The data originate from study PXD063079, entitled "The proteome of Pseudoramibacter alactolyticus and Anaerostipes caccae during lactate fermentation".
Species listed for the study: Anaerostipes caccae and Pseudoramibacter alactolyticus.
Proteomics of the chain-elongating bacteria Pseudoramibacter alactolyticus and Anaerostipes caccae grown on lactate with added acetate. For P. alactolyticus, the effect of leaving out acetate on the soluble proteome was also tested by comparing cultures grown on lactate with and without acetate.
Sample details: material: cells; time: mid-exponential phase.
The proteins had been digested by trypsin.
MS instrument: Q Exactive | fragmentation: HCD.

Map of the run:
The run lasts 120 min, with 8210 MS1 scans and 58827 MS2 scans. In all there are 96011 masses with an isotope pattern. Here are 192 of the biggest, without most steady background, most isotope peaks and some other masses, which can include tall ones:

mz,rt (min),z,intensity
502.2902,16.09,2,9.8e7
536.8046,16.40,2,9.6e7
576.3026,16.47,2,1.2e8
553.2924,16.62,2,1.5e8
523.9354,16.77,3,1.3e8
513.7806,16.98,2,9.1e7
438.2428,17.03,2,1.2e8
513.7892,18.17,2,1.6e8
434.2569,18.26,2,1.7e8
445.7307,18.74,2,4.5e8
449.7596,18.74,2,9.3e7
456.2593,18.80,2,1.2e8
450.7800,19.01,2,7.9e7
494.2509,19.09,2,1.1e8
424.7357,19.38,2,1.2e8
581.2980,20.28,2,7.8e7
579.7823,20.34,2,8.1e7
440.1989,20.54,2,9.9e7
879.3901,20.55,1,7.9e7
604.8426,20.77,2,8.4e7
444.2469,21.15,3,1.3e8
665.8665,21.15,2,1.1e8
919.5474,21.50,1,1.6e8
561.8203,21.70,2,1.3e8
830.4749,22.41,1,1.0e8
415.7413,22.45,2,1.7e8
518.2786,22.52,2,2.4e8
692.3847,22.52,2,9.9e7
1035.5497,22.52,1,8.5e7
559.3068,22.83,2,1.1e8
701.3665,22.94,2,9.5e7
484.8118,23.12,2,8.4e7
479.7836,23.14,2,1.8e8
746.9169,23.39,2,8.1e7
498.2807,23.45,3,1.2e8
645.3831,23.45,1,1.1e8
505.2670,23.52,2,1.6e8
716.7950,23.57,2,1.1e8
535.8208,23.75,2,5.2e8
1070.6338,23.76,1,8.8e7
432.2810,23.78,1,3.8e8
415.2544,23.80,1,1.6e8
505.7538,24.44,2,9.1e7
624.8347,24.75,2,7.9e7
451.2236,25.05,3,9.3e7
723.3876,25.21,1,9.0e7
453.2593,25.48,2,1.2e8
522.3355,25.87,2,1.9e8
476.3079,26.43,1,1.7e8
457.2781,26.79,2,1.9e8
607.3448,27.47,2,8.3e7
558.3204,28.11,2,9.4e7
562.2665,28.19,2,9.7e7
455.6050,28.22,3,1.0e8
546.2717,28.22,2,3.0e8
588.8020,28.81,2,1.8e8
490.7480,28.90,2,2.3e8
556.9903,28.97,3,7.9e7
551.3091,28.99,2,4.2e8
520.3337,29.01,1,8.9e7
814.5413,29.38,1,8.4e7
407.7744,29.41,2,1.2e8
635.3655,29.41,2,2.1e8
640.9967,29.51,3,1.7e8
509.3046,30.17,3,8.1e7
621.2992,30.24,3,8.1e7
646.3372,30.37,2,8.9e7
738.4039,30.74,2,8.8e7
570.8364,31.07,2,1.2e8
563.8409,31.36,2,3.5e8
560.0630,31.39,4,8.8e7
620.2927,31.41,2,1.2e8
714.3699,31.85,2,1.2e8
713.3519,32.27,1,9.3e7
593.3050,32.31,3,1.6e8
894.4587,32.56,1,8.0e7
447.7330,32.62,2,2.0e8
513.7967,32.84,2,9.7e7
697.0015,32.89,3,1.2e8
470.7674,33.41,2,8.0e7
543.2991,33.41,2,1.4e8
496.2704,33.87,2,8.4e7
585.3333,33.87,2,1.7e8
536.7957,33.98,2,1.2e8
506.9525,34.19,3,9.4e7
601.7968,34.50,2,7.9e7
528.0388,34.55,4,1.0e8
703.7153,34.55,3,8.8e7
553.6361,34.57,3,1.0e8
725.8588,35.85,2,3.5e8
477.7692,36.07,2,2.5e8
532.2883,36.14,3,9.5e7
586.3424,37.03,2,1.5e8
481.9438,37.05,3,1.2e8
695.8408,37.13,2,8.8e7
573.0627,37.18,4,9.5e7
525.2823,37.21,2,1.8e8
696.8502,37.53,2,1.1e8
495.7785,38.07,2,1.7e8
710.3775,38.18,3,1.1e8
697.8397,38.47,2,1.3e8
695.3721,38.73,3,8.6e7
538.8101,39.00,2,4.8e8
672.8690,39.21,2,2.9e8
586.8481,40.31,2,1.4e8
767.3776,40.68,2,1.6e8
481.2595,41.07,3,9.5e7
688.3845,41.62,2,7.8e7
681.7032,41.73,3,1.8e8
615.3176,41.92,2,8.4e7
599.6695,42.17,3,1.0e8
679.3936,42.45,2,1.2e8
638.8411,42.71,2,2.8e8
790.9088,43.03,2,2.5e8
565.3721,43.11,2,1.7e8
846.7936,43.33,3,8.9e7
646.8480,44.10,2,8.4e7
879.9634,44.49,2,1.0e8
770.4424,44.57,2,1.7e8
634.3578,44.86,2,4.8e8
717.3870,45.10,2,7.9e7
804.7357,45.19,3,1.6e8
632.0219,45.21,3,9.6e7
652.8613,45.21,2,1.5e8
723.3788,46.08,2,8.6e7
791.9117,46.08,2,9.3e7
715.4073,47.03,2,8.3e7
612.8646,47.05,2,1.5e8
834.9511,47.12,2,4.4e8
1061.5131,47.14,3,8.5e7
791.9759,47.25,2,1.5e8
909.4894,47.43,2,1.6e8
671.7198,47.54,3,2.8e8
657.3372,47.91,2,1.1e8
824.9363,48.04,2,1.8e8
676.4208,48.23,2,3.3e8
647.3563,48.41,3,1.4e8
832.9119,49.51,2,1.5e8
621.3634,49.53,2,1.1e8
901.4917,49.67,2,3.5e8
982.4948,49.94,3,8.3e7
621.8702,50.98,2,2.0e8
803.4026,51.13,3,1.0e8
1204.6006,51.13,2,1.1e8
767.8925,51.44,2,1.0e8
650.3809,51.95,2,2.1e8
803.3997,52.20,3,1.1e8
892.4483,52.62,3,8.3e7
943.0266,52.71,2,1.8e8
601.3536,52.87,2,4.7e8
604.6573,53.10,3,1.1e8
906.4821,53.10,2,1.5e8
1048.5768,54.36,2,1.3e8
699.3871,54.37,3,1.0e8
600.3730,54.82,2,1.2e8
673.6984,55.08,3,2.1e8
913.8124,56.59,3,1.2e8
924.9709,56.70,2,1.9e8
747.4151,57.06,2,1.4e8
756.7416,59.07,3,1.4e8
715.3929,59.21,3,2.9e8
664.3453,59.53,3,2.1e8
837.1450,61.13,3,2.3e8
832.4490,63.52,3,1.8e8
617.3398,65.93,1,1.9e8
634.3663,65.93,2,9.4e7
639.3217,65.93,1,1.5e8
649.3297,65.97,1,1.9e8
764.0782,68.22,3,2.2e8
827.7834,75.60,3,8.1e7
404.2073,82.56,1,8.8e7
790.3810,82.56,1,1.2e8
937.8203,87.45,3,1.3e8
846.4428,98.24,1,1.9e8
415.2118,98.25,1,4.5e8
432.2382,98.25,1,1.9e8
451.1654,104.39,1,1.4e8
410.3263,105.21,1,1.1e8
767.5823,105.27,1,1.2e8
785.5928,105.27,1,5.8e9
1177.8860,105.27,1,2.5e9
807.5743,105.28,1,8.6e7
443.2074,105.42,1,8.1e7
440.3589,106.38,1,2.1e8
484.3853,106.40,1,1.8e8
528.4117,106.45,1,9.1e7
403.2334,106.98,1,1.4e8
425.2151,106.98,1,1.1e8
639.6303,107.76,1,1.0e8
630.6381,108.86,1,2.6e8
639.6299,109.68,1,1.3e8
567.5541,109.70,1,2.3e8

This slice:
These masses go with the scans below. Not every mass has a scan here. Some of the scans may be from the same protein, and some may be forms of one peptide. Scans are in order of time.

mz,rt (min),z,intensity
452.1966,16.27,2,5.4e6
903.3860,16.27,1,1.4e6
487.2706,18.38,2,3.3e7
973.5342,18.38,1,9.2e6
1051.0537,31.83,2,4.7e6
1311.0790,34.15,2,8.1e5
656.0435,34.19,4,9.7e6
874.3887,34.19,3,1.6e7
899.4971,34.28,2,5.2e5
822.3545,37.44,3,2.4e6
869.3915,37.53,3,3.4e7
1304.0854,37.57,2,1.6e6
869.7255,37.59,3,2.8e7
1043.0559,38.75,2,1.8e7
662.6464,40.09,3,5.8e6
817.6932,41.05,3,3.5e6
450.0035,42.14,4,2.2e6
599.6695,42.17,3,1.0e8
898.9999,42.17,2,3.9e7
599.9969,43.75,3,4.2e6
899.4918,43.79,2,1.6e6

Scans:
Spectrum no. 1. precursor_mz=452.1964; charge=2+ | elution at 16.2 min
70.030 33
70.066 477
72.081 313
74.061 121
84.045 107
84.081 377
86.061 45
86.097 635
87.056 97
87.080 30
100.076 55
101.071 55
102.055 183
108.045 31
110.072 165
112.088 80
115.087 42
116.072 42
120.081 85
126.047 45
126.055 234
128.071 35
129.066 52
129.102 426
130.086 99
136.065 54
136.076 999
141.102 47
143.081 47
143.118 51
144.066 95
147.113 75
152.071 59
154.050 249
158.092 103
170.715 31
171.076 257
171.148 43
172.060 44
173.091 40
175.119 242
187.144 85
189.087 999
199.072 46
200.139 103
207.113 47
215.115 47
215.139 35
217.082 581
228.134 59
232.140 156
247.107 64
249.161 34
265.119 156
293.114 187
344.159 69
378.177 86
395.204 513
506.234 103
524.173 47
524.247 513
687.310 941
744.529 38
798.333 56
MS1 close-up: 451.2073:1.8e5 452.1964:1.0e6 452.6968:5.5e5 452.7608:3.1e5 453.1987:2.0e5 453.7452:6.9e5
Candidate: SEYEYGR (confidence 0.99)
From: Glycolate oxidase, subunit GlcD (ANACAC_01345, B0MCQ3, Anaerostipes caccae)
Labelled peaks:
mz,ion
84.045,imm E-H2O
102.055,imm E
112.088,imm R-NH3
136.076,imm Y
158.092,y1-NH3
175.119,y1
189.087,a2
199.072,b2-H2O
215.115,y2-NH3
217.082,b2
232.140,y2
265.119,internal EY-CO
293.114,internal EY
344.159,y5 2+
378.177,y3-NH3
395.204,y3
506.234,y4-H2O
524.247,y4
687.310,y5

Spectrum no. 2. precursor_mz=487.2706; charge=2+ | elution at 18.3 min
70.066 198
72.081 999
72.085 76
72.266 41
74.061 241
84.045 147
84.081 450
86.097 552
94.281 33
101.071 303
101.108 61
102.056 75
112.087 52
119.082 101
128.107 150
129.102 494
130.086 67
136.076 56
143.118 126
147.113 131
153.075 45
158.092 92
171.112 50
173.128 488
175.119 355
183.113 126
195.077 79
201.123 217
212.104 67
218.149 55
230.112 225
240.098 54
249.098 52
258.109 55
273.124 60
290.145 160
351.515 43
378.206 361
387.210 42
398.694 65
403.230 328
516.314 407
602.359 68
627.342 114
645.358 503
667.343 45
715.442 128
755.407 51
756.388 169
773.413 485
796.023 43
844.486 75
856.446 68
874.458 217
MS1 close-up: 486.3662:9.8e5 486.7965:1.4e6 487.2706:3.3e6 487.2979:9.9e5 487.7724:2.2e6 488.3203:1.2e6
Candidate: VTQEIIDR (confidence 0.99)
From: Glycolate oxidase, subunit GlcD (ANACAC_01345, B0MCQ3, Anaerostipes caccae)
Labelled peaks:
mz,ion
72.081,imm V
74.061,imm T
84.045,imm E-H2O
86.097,imm L/I
101.071,imm Q
102.056,imm E
112.087,imm R-NH3
158.092,y1-NH3
173.128,a2
175.119,y1
183.113,b2-H2O
201.123,b2
212.104,internal TQ-H2O
230.112,internal TQ
240.098,internal QE-H2O
258.109,internal QE
273.124,y2-NH3
290.145,y2
378.206,y6-H2O 2+
387.210,y6 2+
403.230,y3
516.314,y4
627.342,y5-H2O
645.358,y5
755.407,y6-H2O
756.388,y6-NH3
773.413,y6
856.446,y7-H2O
874.458,y7

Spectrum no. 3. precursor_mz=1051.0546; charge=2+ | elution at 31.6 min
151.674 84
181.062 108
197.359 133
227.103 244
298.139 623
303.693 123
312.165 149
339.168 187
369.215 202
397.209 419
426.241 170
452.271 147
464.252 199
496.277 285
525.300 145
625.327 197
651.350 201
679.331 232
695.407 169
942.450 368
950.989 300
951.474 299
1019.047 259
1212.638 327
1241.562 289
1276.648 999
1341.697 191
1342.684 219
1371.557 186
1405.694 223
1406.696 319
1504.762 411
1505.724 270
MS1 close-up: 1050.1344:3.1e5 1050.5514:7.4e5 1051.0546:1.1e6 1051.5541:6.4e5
Candidate: AKPEAVVEPLTTEEAAAVM(ox)K as its M+1 isotope (confidence 0.90)
From: Glycolate oxidase, subunit GlcD (ANACAC_01345, B0MCQ3, Anaerostipes caccae)
Labelled peaks:
mz,ion
298.139,internal PEA
397.209,internal PEAV
426.241,b4
464.252,y4
496.277,internal PEAVV
695.407,b7
950.989,y18 2+
1276.648,y12
1341.697,y13-CH4SO
1405.694,y13
1406.696,y13 isotope
1504.762,y14

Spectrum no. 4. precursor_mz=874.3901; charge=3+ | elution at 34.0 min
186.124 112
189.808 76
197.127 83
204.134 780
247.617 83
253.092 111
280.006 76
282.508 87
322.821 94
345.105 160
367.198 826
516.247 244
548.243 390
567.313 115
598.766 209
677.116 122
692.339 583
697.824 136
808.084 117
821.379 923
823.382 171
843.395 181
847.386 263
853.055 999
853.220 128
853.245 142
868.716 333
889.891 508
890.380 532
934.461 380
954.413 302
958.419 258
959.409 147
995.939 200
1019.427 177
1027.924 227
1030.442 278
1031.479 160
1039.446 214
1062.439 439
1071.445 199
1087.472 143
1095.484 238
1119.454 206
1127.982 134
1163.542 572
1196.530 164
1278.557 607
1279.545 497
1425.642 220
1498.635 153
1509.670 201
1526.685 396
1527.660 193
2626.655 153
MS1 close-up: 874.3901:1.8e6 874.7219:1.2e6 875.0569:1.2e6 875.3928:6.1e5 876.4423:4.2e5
Candidate: RVYTGDEINDDFTHDEM(ox)SIYGK (confidence 0.99)
From: Glycolate oxidase, subunit GlcD (ANACAC_01345, B0MCQ3, Anaerostipes caccae)
Labelled peaks:
mz,ion
186.124,y2-H2O
204.134,y2
253.092,internal HD
345.105,internal NDD
367.198,y3
516.247,b9-NH3 2+
548.243,y9 2+
567.313,y5
598.766,y10 2+
692.339,b6
821.379,b7
823.382,b14-H2O 2+
843.395,y7
853.055,precursor-CH4SO 3+
868.716,precursor-NH3 3+
889.891,b15 2+
934.461,b8
954.413,b16 2+
958.419,y8
1019.427,b17-NH3 2+
1027.924,b17 2+
1031.479,b9-NH3
1062.439,b18-H2O 2+
1071.445,b18 2+
1095.484,y9
1119.454,b19-NH3 2+
1127.982,b19 2+
1163.542,b10
1196.530,y10
1278.557,b11
1425.642,b12
1509.670,b13-NH3
1526.685,b13

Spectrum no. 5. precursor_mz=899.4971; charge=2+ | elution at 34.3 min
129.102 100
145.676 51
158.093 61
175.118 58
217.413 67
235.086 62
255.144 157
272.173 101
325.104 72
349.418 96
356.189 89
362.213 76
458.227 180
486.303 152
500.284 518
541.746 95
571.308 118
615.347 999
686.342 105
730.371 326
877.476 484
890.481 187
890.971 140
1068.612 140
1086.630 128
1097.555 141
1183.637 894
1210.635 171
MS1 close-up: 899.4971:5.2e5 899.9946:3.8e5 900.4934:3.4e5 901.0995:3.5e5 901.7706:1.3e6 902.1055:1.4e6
Candidate: VTQEIIDRLN(deam)EITPR (confidence 0.90)
From: Glycolate oxidase, subunit GlcD (ANACAC_01345, B0MCQ3, Anaerostipes caccae)
Labelled peaks:
mz,ion
158.093,y1-NH3
175.118,y1
255.144,y2-NH3
272.173,y2
356.189,y3-NH3
458.227,b4
486.303,y4
500.284,y8 2+
571.308,b5
615.347,y5
730.371,y6
890.481,precursor-H2O 2+
890.971,precursor-NH3 2+
1068.612,b9
1097.555,y9-NH3
1183.637,b10
1210.635,y10-NH3

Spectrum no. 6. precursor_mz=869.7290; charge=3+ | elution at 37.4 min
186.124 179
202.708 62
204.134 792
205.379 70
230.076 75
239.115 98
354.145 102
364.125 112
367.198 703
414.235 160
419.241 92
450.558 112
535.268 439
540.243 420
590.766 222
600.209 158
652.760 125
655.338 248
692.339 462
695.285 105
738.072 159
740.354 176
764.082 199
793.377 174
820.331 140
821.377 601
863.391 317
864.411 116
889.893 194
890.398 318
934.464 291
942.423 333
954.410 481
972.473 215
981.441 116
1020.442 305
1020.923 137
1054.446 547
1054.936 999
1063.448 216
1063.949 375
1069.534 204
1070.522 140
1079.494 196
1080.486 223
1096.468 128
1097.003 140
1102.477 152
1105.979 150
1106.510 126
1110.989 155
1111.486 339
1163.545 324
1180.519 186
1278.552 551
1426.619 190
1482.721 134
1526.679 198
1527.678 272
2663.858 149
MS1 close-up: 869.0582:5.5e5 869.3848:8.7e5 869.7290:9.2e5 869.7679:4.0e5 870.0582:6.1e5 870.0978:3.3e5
Candidate: RVYTGDEINDDFTHDEMSIYGK as its M+2 isotope (confidence 0.99)
From: Glycolate oxidase, subunit GlcD (ANACAC_01345, B0MCQ3, Anaerostipes caccae)
Labelled peaks:
mz,ion
186.124,y2-H2O
204.134,y2
230.076,internal ND
239.115,internal TH
367.198,y3
419.241,b3
540.243,y9 2+
590.766,y10 2+
692.339,b6
821.377,b7
863.391,precursor-NH3 3+
889.893,b15 2+
890.398,b15 2+ isotope
934.464,b8
942.423,y8
954.410,b16 2+
1054.446,b18-H2O 2+
1054.936,b18-NH3 2+
1063.448,b18 2+
1063.949,b18 2+ isotope
1079.494,y9
1110.989,b19-H2O 2+
1111.486,b19-NH3 2+
1163.545,b10
1180.519,y10
1278.552,b11
1526.679,b13
1527.678,b13 isotope

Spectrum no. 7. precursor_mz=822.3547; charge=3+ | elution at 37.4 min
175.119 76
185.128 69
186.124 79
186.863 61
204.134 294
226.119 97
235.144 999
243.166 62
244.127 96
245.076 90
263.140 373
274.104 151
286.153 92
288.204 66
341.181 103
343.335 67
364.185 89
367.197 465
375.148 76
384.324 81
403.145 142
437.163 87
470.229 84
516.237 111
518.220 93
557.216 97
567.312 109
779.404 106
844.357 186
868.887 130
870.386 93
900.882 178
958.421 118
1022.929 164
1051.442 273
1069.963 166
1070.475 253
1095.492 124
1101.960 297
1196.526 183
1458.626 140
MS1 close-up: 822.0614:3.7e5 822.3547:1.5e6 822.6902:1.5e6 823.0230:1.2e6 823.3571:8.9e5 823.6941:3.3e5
Compared with scan 4, this peptide measures about 156.11 Da lighter. The peaks in common include that scan's y2, y3, y5, y8, y9 and y10.
Candidate: VYTGDEINDDFTHDEM(ox)SIYGK (confidence 0.99)
From: Glycolate oxidase, subunit GlcD (ANACAC_01345, B0MCQ3, Anaerostipes caccae)
Labelled peaks:
mz,ion
186.124,y2-H2O
204.134,y2
235.144,a2
245.076,internal DE
263.140,b2
274.104,internal TGD
364.185,b3
367.197,y3
403.145,internal TGDE
518.220,b5-H2O
567.312,y5
844.357,y14 2+
868.887,y15-CH4SO 2+
900.882,y15 2+
958.421,y8
1022.929,y17 2+
1051.442,y18 2+
1069.963,y19-CH4SO 2+
1095.492,y9
1101.960,y19 2+
1196.526,y10
1458.626,y12

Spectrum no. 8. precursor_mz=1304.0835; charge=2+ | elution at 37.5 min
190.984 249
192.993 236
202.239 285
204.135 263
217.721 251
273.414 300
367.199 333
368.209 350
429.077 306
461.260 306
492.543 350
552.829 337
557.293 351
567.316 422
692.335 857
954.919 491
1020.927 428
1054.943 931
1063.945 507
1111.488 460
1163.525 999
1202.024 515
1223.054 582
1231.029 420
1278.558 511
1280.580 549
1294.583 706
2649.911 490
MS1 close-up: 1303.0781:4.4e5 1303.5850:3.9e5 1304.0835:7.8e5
Candidate: RVYTGDEINDDFTHDEMSIYGK as its M+2 isotope (confidence 0.90)
From: Glycolate oxidase, subunit GlcD (ANACAC_01345, B0MCQ3, Anaerostipes caccae)
Labelled peaks:
mz,ion
204.135,y2
367.199,y3
567.316,y5
692.335,b6
1054.943,b18-NH3 2+
1111.488,b19-NH3 2+
1163.525,b10
1278.558,b11
1294.583,precursor-NH3 2+

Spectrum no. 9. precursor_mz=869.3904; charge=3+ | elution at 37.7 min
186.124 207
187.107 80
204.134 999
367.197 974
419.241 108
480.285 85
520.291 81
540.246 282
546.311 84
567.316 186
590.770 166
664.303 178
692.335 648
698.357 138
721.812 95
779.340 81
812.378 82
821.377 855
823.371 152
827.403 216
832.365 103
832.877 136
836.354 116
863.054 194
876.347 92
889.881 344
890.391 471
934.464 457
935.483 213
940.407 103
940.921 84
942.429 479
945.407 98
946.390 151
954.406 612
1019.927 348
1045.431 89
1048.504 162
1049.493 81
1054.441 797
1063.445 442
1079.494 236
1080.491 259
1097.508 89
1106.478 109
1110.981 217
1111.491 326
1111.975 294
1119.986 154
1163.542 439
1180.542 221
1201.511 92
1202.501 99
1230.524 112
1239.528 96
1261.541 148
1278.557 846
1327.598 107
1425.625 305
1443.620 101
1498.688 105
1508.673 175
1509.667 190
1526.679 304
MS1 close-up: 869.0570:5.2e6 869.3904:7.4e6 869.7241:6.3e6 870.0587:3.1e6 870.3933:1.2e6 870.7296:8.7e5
Candidate: RVYTGDEINDDFTHDEMSIYGK as its M+1 isotope (confidence 0.99)
From: Glycolate oxidase, subunit GlcD (ANACAC_01345, B0MCQ3, Anaerostipes caccae)
Labelled peaks:
mz,ion
186.124,y2-H2O
187.107,y2-NH3
204.134,y2
367.197,y3
419.241,b3
480.285,y4
520.291,b4
540.246,y9 2+
567.316,y5
590.770,y10 2+
664.303,y11 2+
692.335,b6
698.357,y6
721.812,y12 2+
779.340,y13 2+
821.377,b7
823.371,b14-H2O 2+
827.403,y7
832.365,b14 2+
836.354,y14 2+
863.054,precursor-H2O 3+
889.881,b15 2+
934.464,b8
942.429,y8
945.407,b16-H2O 2+
954.406,b16 2+
1019.927,b17 2+
1048.504,b9
1054.441,b18-H2O 2+
1063.445,b18 2+
1079.494,y9
1080.491,y9 isotope
1110.981,b19-H2O 2+
1111.491,b19-NH3 2+
1119.986,b19 2+
1163.542,b10
1180.542,y10
1201.511,b20 2+
1261.541,b11-NH3
1278.557,b11
1327.598,y11
1425.625,b12
1498.688,a13
1508.673,b13-H2O
1509.667,b13-NH3
1526.679,b13

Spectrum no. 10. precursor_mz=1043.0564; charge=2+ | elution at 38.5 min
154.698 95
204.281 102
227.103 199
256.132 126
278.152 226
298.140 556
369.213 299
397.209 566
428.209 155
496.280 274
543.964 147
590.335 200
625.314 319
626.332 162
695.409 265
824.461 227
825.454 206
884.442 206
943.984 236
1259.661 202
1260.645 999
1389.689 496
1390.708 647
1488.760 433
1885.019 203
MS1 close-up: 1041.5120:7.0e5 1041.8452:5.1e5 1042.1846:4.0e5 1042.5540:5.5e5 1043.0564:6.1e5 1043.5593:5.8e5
Candidate: AKPEAVVEPLTTEEAAAVMK as its M+1 isotope (confidence 0.90)
From: Glycolate oxidase, subunit GlcD (ANACAC_01345, B0MCQ3, Anaerostipes caccae)
Labelled peaks:
mz,ion
278.152,y2
298.140,internal PEA
397.209,internal PEAV
590.335,y6
695.409,b7
824.461,b8
1260.645,y12
1389.689,y13
1488.760,y14

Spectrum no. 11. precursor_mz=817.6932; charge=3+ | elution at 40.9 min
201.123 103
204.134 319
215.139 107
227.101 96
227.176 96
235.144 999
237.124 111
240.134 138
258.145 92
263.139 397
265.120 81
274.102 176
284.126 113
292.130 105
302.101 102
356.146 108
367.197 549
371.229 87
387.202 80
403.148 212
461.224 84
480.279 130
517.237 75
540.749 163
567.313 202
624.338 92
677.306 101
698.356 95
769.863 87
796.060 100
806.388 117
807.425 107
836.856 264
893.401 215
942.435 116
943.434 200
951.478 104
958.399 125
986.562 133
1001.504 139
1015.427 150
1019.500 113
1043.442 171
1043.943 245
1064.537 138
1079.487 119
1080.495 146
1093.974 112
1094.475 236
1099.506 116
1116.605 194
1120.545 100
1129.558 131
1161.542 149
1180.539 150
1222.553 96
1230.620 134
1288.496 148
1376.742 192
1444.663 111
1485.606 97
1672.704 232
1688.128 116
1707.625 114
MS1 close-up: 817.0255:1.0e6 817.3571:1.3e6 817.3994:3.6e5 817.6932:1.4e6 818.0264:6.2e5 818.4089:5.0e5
Candidate: VYTGDEINDDFTHDEMSIYGK as its M+2 isotope (confidence 0.90); or VYTGDEIN(deam)DDFTHDEMSIYGK as its M+1 isotope (confidence 0.10)
The extra dalton could be deamidation or an isotope peak.
From: Glycolate oxidase, subunit GlcD (ANACAC_01345, B0MCQ3, Anaerostipes caccae)
Labelled peaks (first sequence):
mz,ion
204.134,y2
235.144,a2
263.139,b2
274.102,internal TGD
302.101,internal GDE
367.197,y3
403.148,internal TGDE
480.279,y4
567.313,y5
698.356,y6
942.435,y8
943.434,y8 isotope
1043.442,y18 2+
1043.943,y18 2+ isotope
1079.487,y9
1080.495,y9 isotope
1093.974,y19 2+
1094.475,y19 2+ isotope
1180.539,y10

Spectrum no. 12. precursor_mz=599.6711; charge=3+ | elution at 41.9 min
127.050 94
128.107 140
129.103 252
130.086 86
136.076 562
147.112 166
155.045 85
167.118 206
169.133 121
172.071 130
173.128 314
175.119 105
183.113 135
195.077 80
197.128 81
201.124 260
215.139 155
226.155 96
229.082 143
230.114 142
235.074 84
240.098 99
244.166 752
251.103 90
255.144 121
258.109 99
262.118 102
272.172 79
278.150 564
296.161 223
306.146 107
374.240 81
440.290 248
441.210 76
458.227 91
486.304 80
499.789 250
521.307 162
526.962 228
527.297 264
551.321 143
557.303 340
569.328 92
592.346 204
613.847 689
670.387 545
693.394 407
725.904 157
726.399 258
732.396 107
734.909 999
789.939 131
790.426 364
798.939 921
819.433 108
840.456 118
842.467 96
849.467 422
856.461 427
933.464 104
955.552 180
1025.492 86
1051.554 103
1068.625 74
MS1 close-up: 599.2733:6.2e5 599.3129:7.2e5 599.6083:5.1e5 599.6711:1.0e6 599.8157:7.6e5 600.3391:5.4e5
Relative to scan 5, this peptide measures about 0.99 Da lighter. Recurring here: scan 5's b4, y1, y2 and y4. Shifted by that mass, divided by the ion's charge: scan 5's y8 2+ to 499.789.
Candidate: VTQEIIDRLNEITPR (confidence 0.99)
From: Glycolate oxidase, subunit GlcD (ANACAC_01345, B0MCQ3, Anaerostipes caccae)
Labelled peaks:
mz,ion
173.128,a2
175.119,y1
183.113,b2-H2O
197.128,internal IT-H2O
201.124,b2
215.139,internal IT
230.114,internal TQ
240.098,internal QE-H2O
255.144,y2-NH3
258.109,internal QE
272.172,y2
458.227,b4
486.304,y4
499.789,y8 2+
557.303,y9 2+
613.847,y10 2+
670.387,y11 2+
725.904,y12-H2O 2+
726.399,y12-NH3 2+
734.909,y12 2+
789.939,y13-H2O 2+
790.426,y13-NH3 2+
798.939,y13 2+
840.456,y14-H2O 2+
842.467,y7
849.467,y14 2+

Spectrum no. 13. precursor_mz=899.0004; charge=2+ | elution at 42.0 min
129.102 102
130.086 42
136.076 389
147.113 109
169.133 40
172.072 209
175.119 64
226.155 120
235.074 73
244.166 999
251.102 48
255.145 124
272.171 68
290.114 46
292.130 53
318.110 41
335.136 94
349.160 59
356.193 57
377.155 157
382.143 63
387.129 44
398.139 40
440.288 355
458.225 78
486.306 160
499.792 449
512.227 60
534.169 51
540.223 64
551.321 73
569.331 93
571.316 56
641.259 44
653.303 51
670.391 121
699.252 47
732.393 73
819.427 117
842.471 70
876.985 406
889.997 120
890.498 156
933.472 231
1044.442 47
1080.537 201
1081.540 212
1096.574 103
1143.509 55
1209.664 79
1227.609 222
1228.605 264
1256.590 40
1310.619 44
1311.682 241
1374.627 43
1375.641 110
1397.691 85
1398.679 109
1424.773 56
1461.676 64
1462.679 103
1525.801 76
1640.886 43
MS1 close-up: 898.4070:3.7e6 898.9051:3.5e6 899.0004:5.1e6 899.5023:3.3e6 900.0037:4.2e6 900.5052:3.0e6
Same neutral mass as scan 12, in a different charge state and at about the same time. Shared peaks include scan 12's b4, y1, y2, y4, y7, y8 2+ and y11 2+.
Candidate: VTQEIIDRLNEITPR (confidence 0.99)
From: Glycolate oxidase, subunit GlcD (ANACAC_01345, B0MCQ3, Anaerostipes caccae)
Labelled peaks:
mz,ion
175.119,y1
255.145,y2-NH3
272.171,y2
356.193,y3-NH3
458.225,b4
486.306,y4
499.792,y8 2+
571.316,b5
670.391,y11 2+
842.471,y7
889.997,precursor-H2O 2+
890.498,precursor-NH3 2+
1096.574,y9-NH3
1209.664,y10-NH3
1311.682,b11
1424.773,b12
1525.801,b13
Probable co-eluting peptide: GNYSM(ox)FFNSYEPVPK, charge 2, m/z 898.40; its peaks: y1 147.113, b2 172.072, y2 244.166, b3 335.136, y4 440.288, y5 569.331, y6 732.393, y7 819.427, y8 933.472, y9 1080.537, y10 1227.609, y12 1461.676

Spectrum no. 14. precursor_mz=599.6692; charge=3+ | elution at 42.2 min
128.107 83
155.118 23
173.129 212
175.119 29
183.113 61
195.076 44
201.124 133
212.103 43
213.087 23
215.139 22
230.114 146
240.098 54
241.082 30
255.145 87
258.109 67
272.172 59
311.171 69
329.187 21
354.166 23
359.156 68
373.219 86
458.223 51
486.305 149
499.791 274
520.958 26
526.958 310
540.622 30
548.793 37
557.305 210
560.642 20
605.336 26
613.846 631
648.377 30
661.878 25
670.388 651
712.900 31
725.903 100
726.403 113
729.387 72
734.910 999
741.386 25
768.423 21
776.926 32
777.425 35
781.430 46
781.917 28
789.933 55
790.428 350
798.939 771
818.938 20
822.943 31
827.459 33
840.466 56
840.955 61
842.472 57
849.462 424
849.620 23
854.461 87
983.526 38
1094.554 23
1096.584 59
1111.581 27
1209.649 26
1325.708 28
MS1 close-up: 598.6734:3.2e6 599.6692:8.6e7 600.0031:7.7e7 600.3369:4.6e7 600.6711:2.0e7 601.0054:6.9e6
The same neutral mass as scan 13, at another charge and at about the same time. Recurring here: scan 13's b4, y1, y2, y4, y7, y8 2+ and y11 2+.
Candidate: VTQEIIDRLNEITPR (confidence 0.99)
From: Glycolate oxidase, subunit GlcD (ANACAC_01345, B0MCQ3, Anaerostipes caccae)
Labelled peaks:
mz,ion
173.129,a2
175.119,y1
183.113,b2-H2O
201.124,b2
212.103,internal TQ-H2O
215.139,internal IT
230.114,internal TQ
240.098,internal QE-H2O
255.145,y2-NH3
258.109,internal QE
272.172,y2
311.171,b3-H2O
359.156,internal TQE
373.219,y3
458.223,b4
486.305,y4
499.791,y8 2+
548.793,y9-NH3 2+
557.305,y9 2+
605.336,y10-NH3 2+
613.846,y10 2+
661.878,y11-NH3 2+
670.388,y11 2+
725.903,y12-H2O 2+
726.403,y12-NH3 2+
729.387,y6
734.910,y12 2+
789.933,y13-H2O 2+
790.428,y13-NH3 2+
798.939,y13 2+
840.955,y14-NH3 2+
842.472,y7
849.462,y14 2+
1096.584,y9-NH3
1209.649,y10-NH3

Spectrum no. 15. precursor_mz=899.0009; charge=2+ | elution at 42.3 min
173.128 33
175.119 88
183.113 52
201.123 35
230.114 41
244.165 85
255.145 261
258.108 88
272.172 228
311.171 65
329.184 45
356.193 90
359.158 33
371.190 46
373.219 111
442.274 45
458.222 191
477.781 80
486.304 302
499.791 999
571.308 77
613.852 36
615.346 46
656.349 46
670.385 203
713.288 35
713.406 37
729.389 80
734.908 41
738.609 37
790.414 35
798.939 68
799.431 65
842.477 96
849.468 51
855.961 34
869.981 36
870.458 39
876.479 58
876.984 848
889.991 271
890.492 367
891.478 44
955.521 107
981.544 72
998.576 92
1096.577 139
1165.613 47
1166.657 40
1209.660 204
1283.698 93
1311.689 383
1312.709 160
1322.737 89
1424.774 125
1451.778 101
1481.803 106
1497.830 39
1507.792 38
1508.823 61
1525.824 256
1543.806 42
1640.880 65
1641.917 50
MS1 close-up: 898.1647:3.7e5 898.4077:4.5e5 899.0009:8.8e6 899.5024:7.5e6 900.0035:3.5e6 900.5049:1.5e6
Same precursor as scan 13 and at about the same time. Shared peaks include that scan's b12, b13, y1, y2, y4, y7, y8 2+ and y11 2+.
Candidate: VTQEIIDRLNEITPR (confidence 0.99)
From: Glycolate oxidase, subunit GlcD (ANACAC_01345, B0MCQ3, Anaerostipes caccae)
Labelled peaks:
mz,ion
173.128,a2
175.119,y1
183.113,b2-H2O
201.123,b2
230.114,internal TQ
255.145,y2-NH3
258.108,internal QE
272.172,y2
311.171,b3-H2O
329.184,b3
356.193,y3-NH3
359.158,internal TQE
371.190,internal QEI
373.219,y3
458.222,b4
486.304,y4
499.791,y8 2+
571.308,b5
613.852,y10 2+
615.346,y5
656.349,b11 2+
670.385,y11 2+
729.389,y6
734.908,y12 2+
798.939,y13 2+
842.477,y7
849.468,y14 2+
889.991,precursor-H2O 2+
890.492,precursor-NH3 2+
955.521,b8
981.544,y8-NH3
998.576,y8
1096.577,y9-NH3
1165.613,b10-NH3
1209.660,y10-NH3
1283.698,a11
1311.689,b11
1322.737,y11-NH3
1424.774,b12
1451.778,y12-NH3
1497.830,a13
1525.824,b13

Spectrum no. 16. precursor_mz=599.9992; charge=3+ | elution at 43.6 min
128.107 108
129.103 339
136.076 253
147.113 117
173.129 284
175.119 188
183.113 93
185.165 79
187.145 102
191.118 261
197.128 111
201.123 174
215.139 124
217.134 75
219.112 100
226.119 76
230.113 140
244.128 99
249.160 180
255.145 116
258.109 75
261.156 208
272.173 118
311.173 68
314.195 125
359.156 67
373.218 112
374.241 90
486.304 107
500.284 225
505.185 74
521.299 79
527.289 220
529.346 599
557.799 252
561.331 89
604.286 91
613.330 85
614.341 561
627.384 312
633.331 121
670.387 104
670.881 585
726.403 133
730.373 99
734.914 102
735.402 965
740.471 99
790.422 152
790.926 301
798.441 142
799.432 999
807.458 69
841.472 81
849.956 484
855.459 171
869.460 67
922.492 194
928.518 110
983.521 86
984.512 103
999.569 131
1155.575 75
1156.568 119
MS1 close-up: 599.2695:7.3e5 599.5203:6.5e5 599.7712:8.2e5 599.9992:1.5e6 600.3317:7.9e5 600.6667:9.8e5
Same neutral mass as scan 5, at another charge, but 9 min later. Shared peaks include that scan's y1, y2, y4, y6 and y8 2+.
Candidate: VTQEIIDRLN(deam)EITPR (confidence 0.95)
From: Glycolate oxidase, subunit GlcD (ANACAC_01345, B0MCQ3, Anaerostipes caccae)
Labelled peaks:
mz,ion
173.129,a2
175.119,y1
183.113,b2-H2O
187.145,internal IT-CO
197.128,internal IT-H2O
201.123,b2
215.139,internal IT
230.113,internal TQ
255.145,y2-NH3
258.109,internal QE
272.173,y2
311.173,b3-H2O
359.156,internal TQE
373.218,y3
486.304,y4
500.284,y8 2+
557.799,y9 2+
614.341,y10 2+
670.881,y11 2+
726.403,y12-H2O 2+
730.373,y6
735.402,y12 2+
790.422,y13-H2O 2+
790.926,y13-NH3 2+
799.432,b7
849.956,y14 2+
999.569,y8

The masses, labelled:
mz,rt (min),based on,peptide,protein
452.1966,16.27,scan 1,SEYEYGR,"Glycolate oxidase, subunit GlcD (B0MCQ3)"
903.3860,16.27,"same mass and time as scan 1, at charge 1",SEYEYGR,"Glycolate oxidase, subunit GlcD (B0MCQ3)"
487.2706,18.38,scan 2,VTQEIIDR,"Glycolate oxidase, subunit GlcD (B0MCQ3)"
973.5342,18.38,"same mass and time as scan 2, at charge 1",VTQEIIDR,"Glycolate oxidase, subunit GlcD (B0MCQ3)"
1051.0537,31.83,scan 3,AKPEAVVEPLTTEEAAAVM(ox)K as its M+1 isotope,"Glycolate oxidase, subunit GlcD (B0MCQ3)"
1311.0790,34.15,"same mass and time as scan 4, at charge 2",RVYTGDEINDDFTHDEM(ox)SIYGK,"Glycolate oxidase, subunit GlcD (B0MCQ3)"
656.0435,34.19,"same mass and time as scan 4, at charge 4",RVYTGDEINDDFTHDEM(ox)SIYGK,"Glycolate oxidase, subunit GlcD (B0MCQ3)"
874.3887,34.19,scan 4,RVYTGDEINDDFTHDEM(ox)SIYGK,"Glycolate oxidase, subunit GlcD (B0MCQ3)"
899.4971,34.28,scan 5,VTQEIIDRLN(deam)EITPR,"Glycolate oxidase, subunit GlcD (B0MCQ3)"
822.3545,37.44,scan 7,VYTGDEINDDFTHDEM(ox)SIYGK,"Glycolate oxidase, subunit GlcD (B0MCQ3)"
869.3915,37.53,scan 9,RVYTGDEINDDFTHDEMSIYGK as its M+1 isotope,"Glycolate oxidase, subunit GlcD (B0MCQ3)"
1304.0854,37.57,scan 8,RVYTGDEINDDFTHDEMSIYGK as its M+2 isotope,"Glycolate oxidase, subunit GlcD (B0MCQ3)"
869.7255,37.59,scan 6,RVYTGDEINDDFTHDEMSIYGK as its M+2 isotope,"Glycolate oxidase, subunit GlcD (B0MCQ3)"
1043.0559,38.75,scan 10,AKPEAVVEPLTTEEAAAVMK as its M+1 isotope,"Glycolate oxidase, subunit GlcD (B0MCQ3)"
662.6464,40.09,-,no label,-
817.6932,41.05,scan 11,VYTGDEINDDFTHDEMSIYGK as its M+2 isotope,"Glycolate oxidase, subunit GlcD (B0MCQ3)"
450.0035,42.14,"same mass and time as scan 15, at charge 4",VTQEIIDRLNEITPR,"Glycolate oxidase, subunit GlcD (B0MCQ3)"
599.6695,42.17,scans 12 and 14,VTQEIIDRLNEITPR,"Glycolate oxidase, subunit GlcD (B0MCQ3)"
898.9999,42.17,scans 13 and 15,VTQEIIDRLNEITPR,"Glycolate oxidase, subunit GlcD (B0MCQ3)"
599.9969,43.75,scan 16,VTQEIIDRLN(deam)EITPR,"Glycolate oxidase, subunit GlcD (B0MCQ3)"
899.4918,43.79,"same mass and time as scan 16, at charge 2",VTQEIIDRLN(deam)EITPR,"Glycolate oxidase, subunit GlcD (B0MCQ3)"

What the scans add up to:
- Scans 1, 2, 3, 4, 5, 6, 7, 8, 9, 10, 11, 12, 13, 14, 15 and 16: 6 peptides of Glycolate oxidase, subunit GlcD (ANACAC_01345, B0MCQ3, Anaerostipes caccae). These scans cover residues 2-65 of its 475 residues.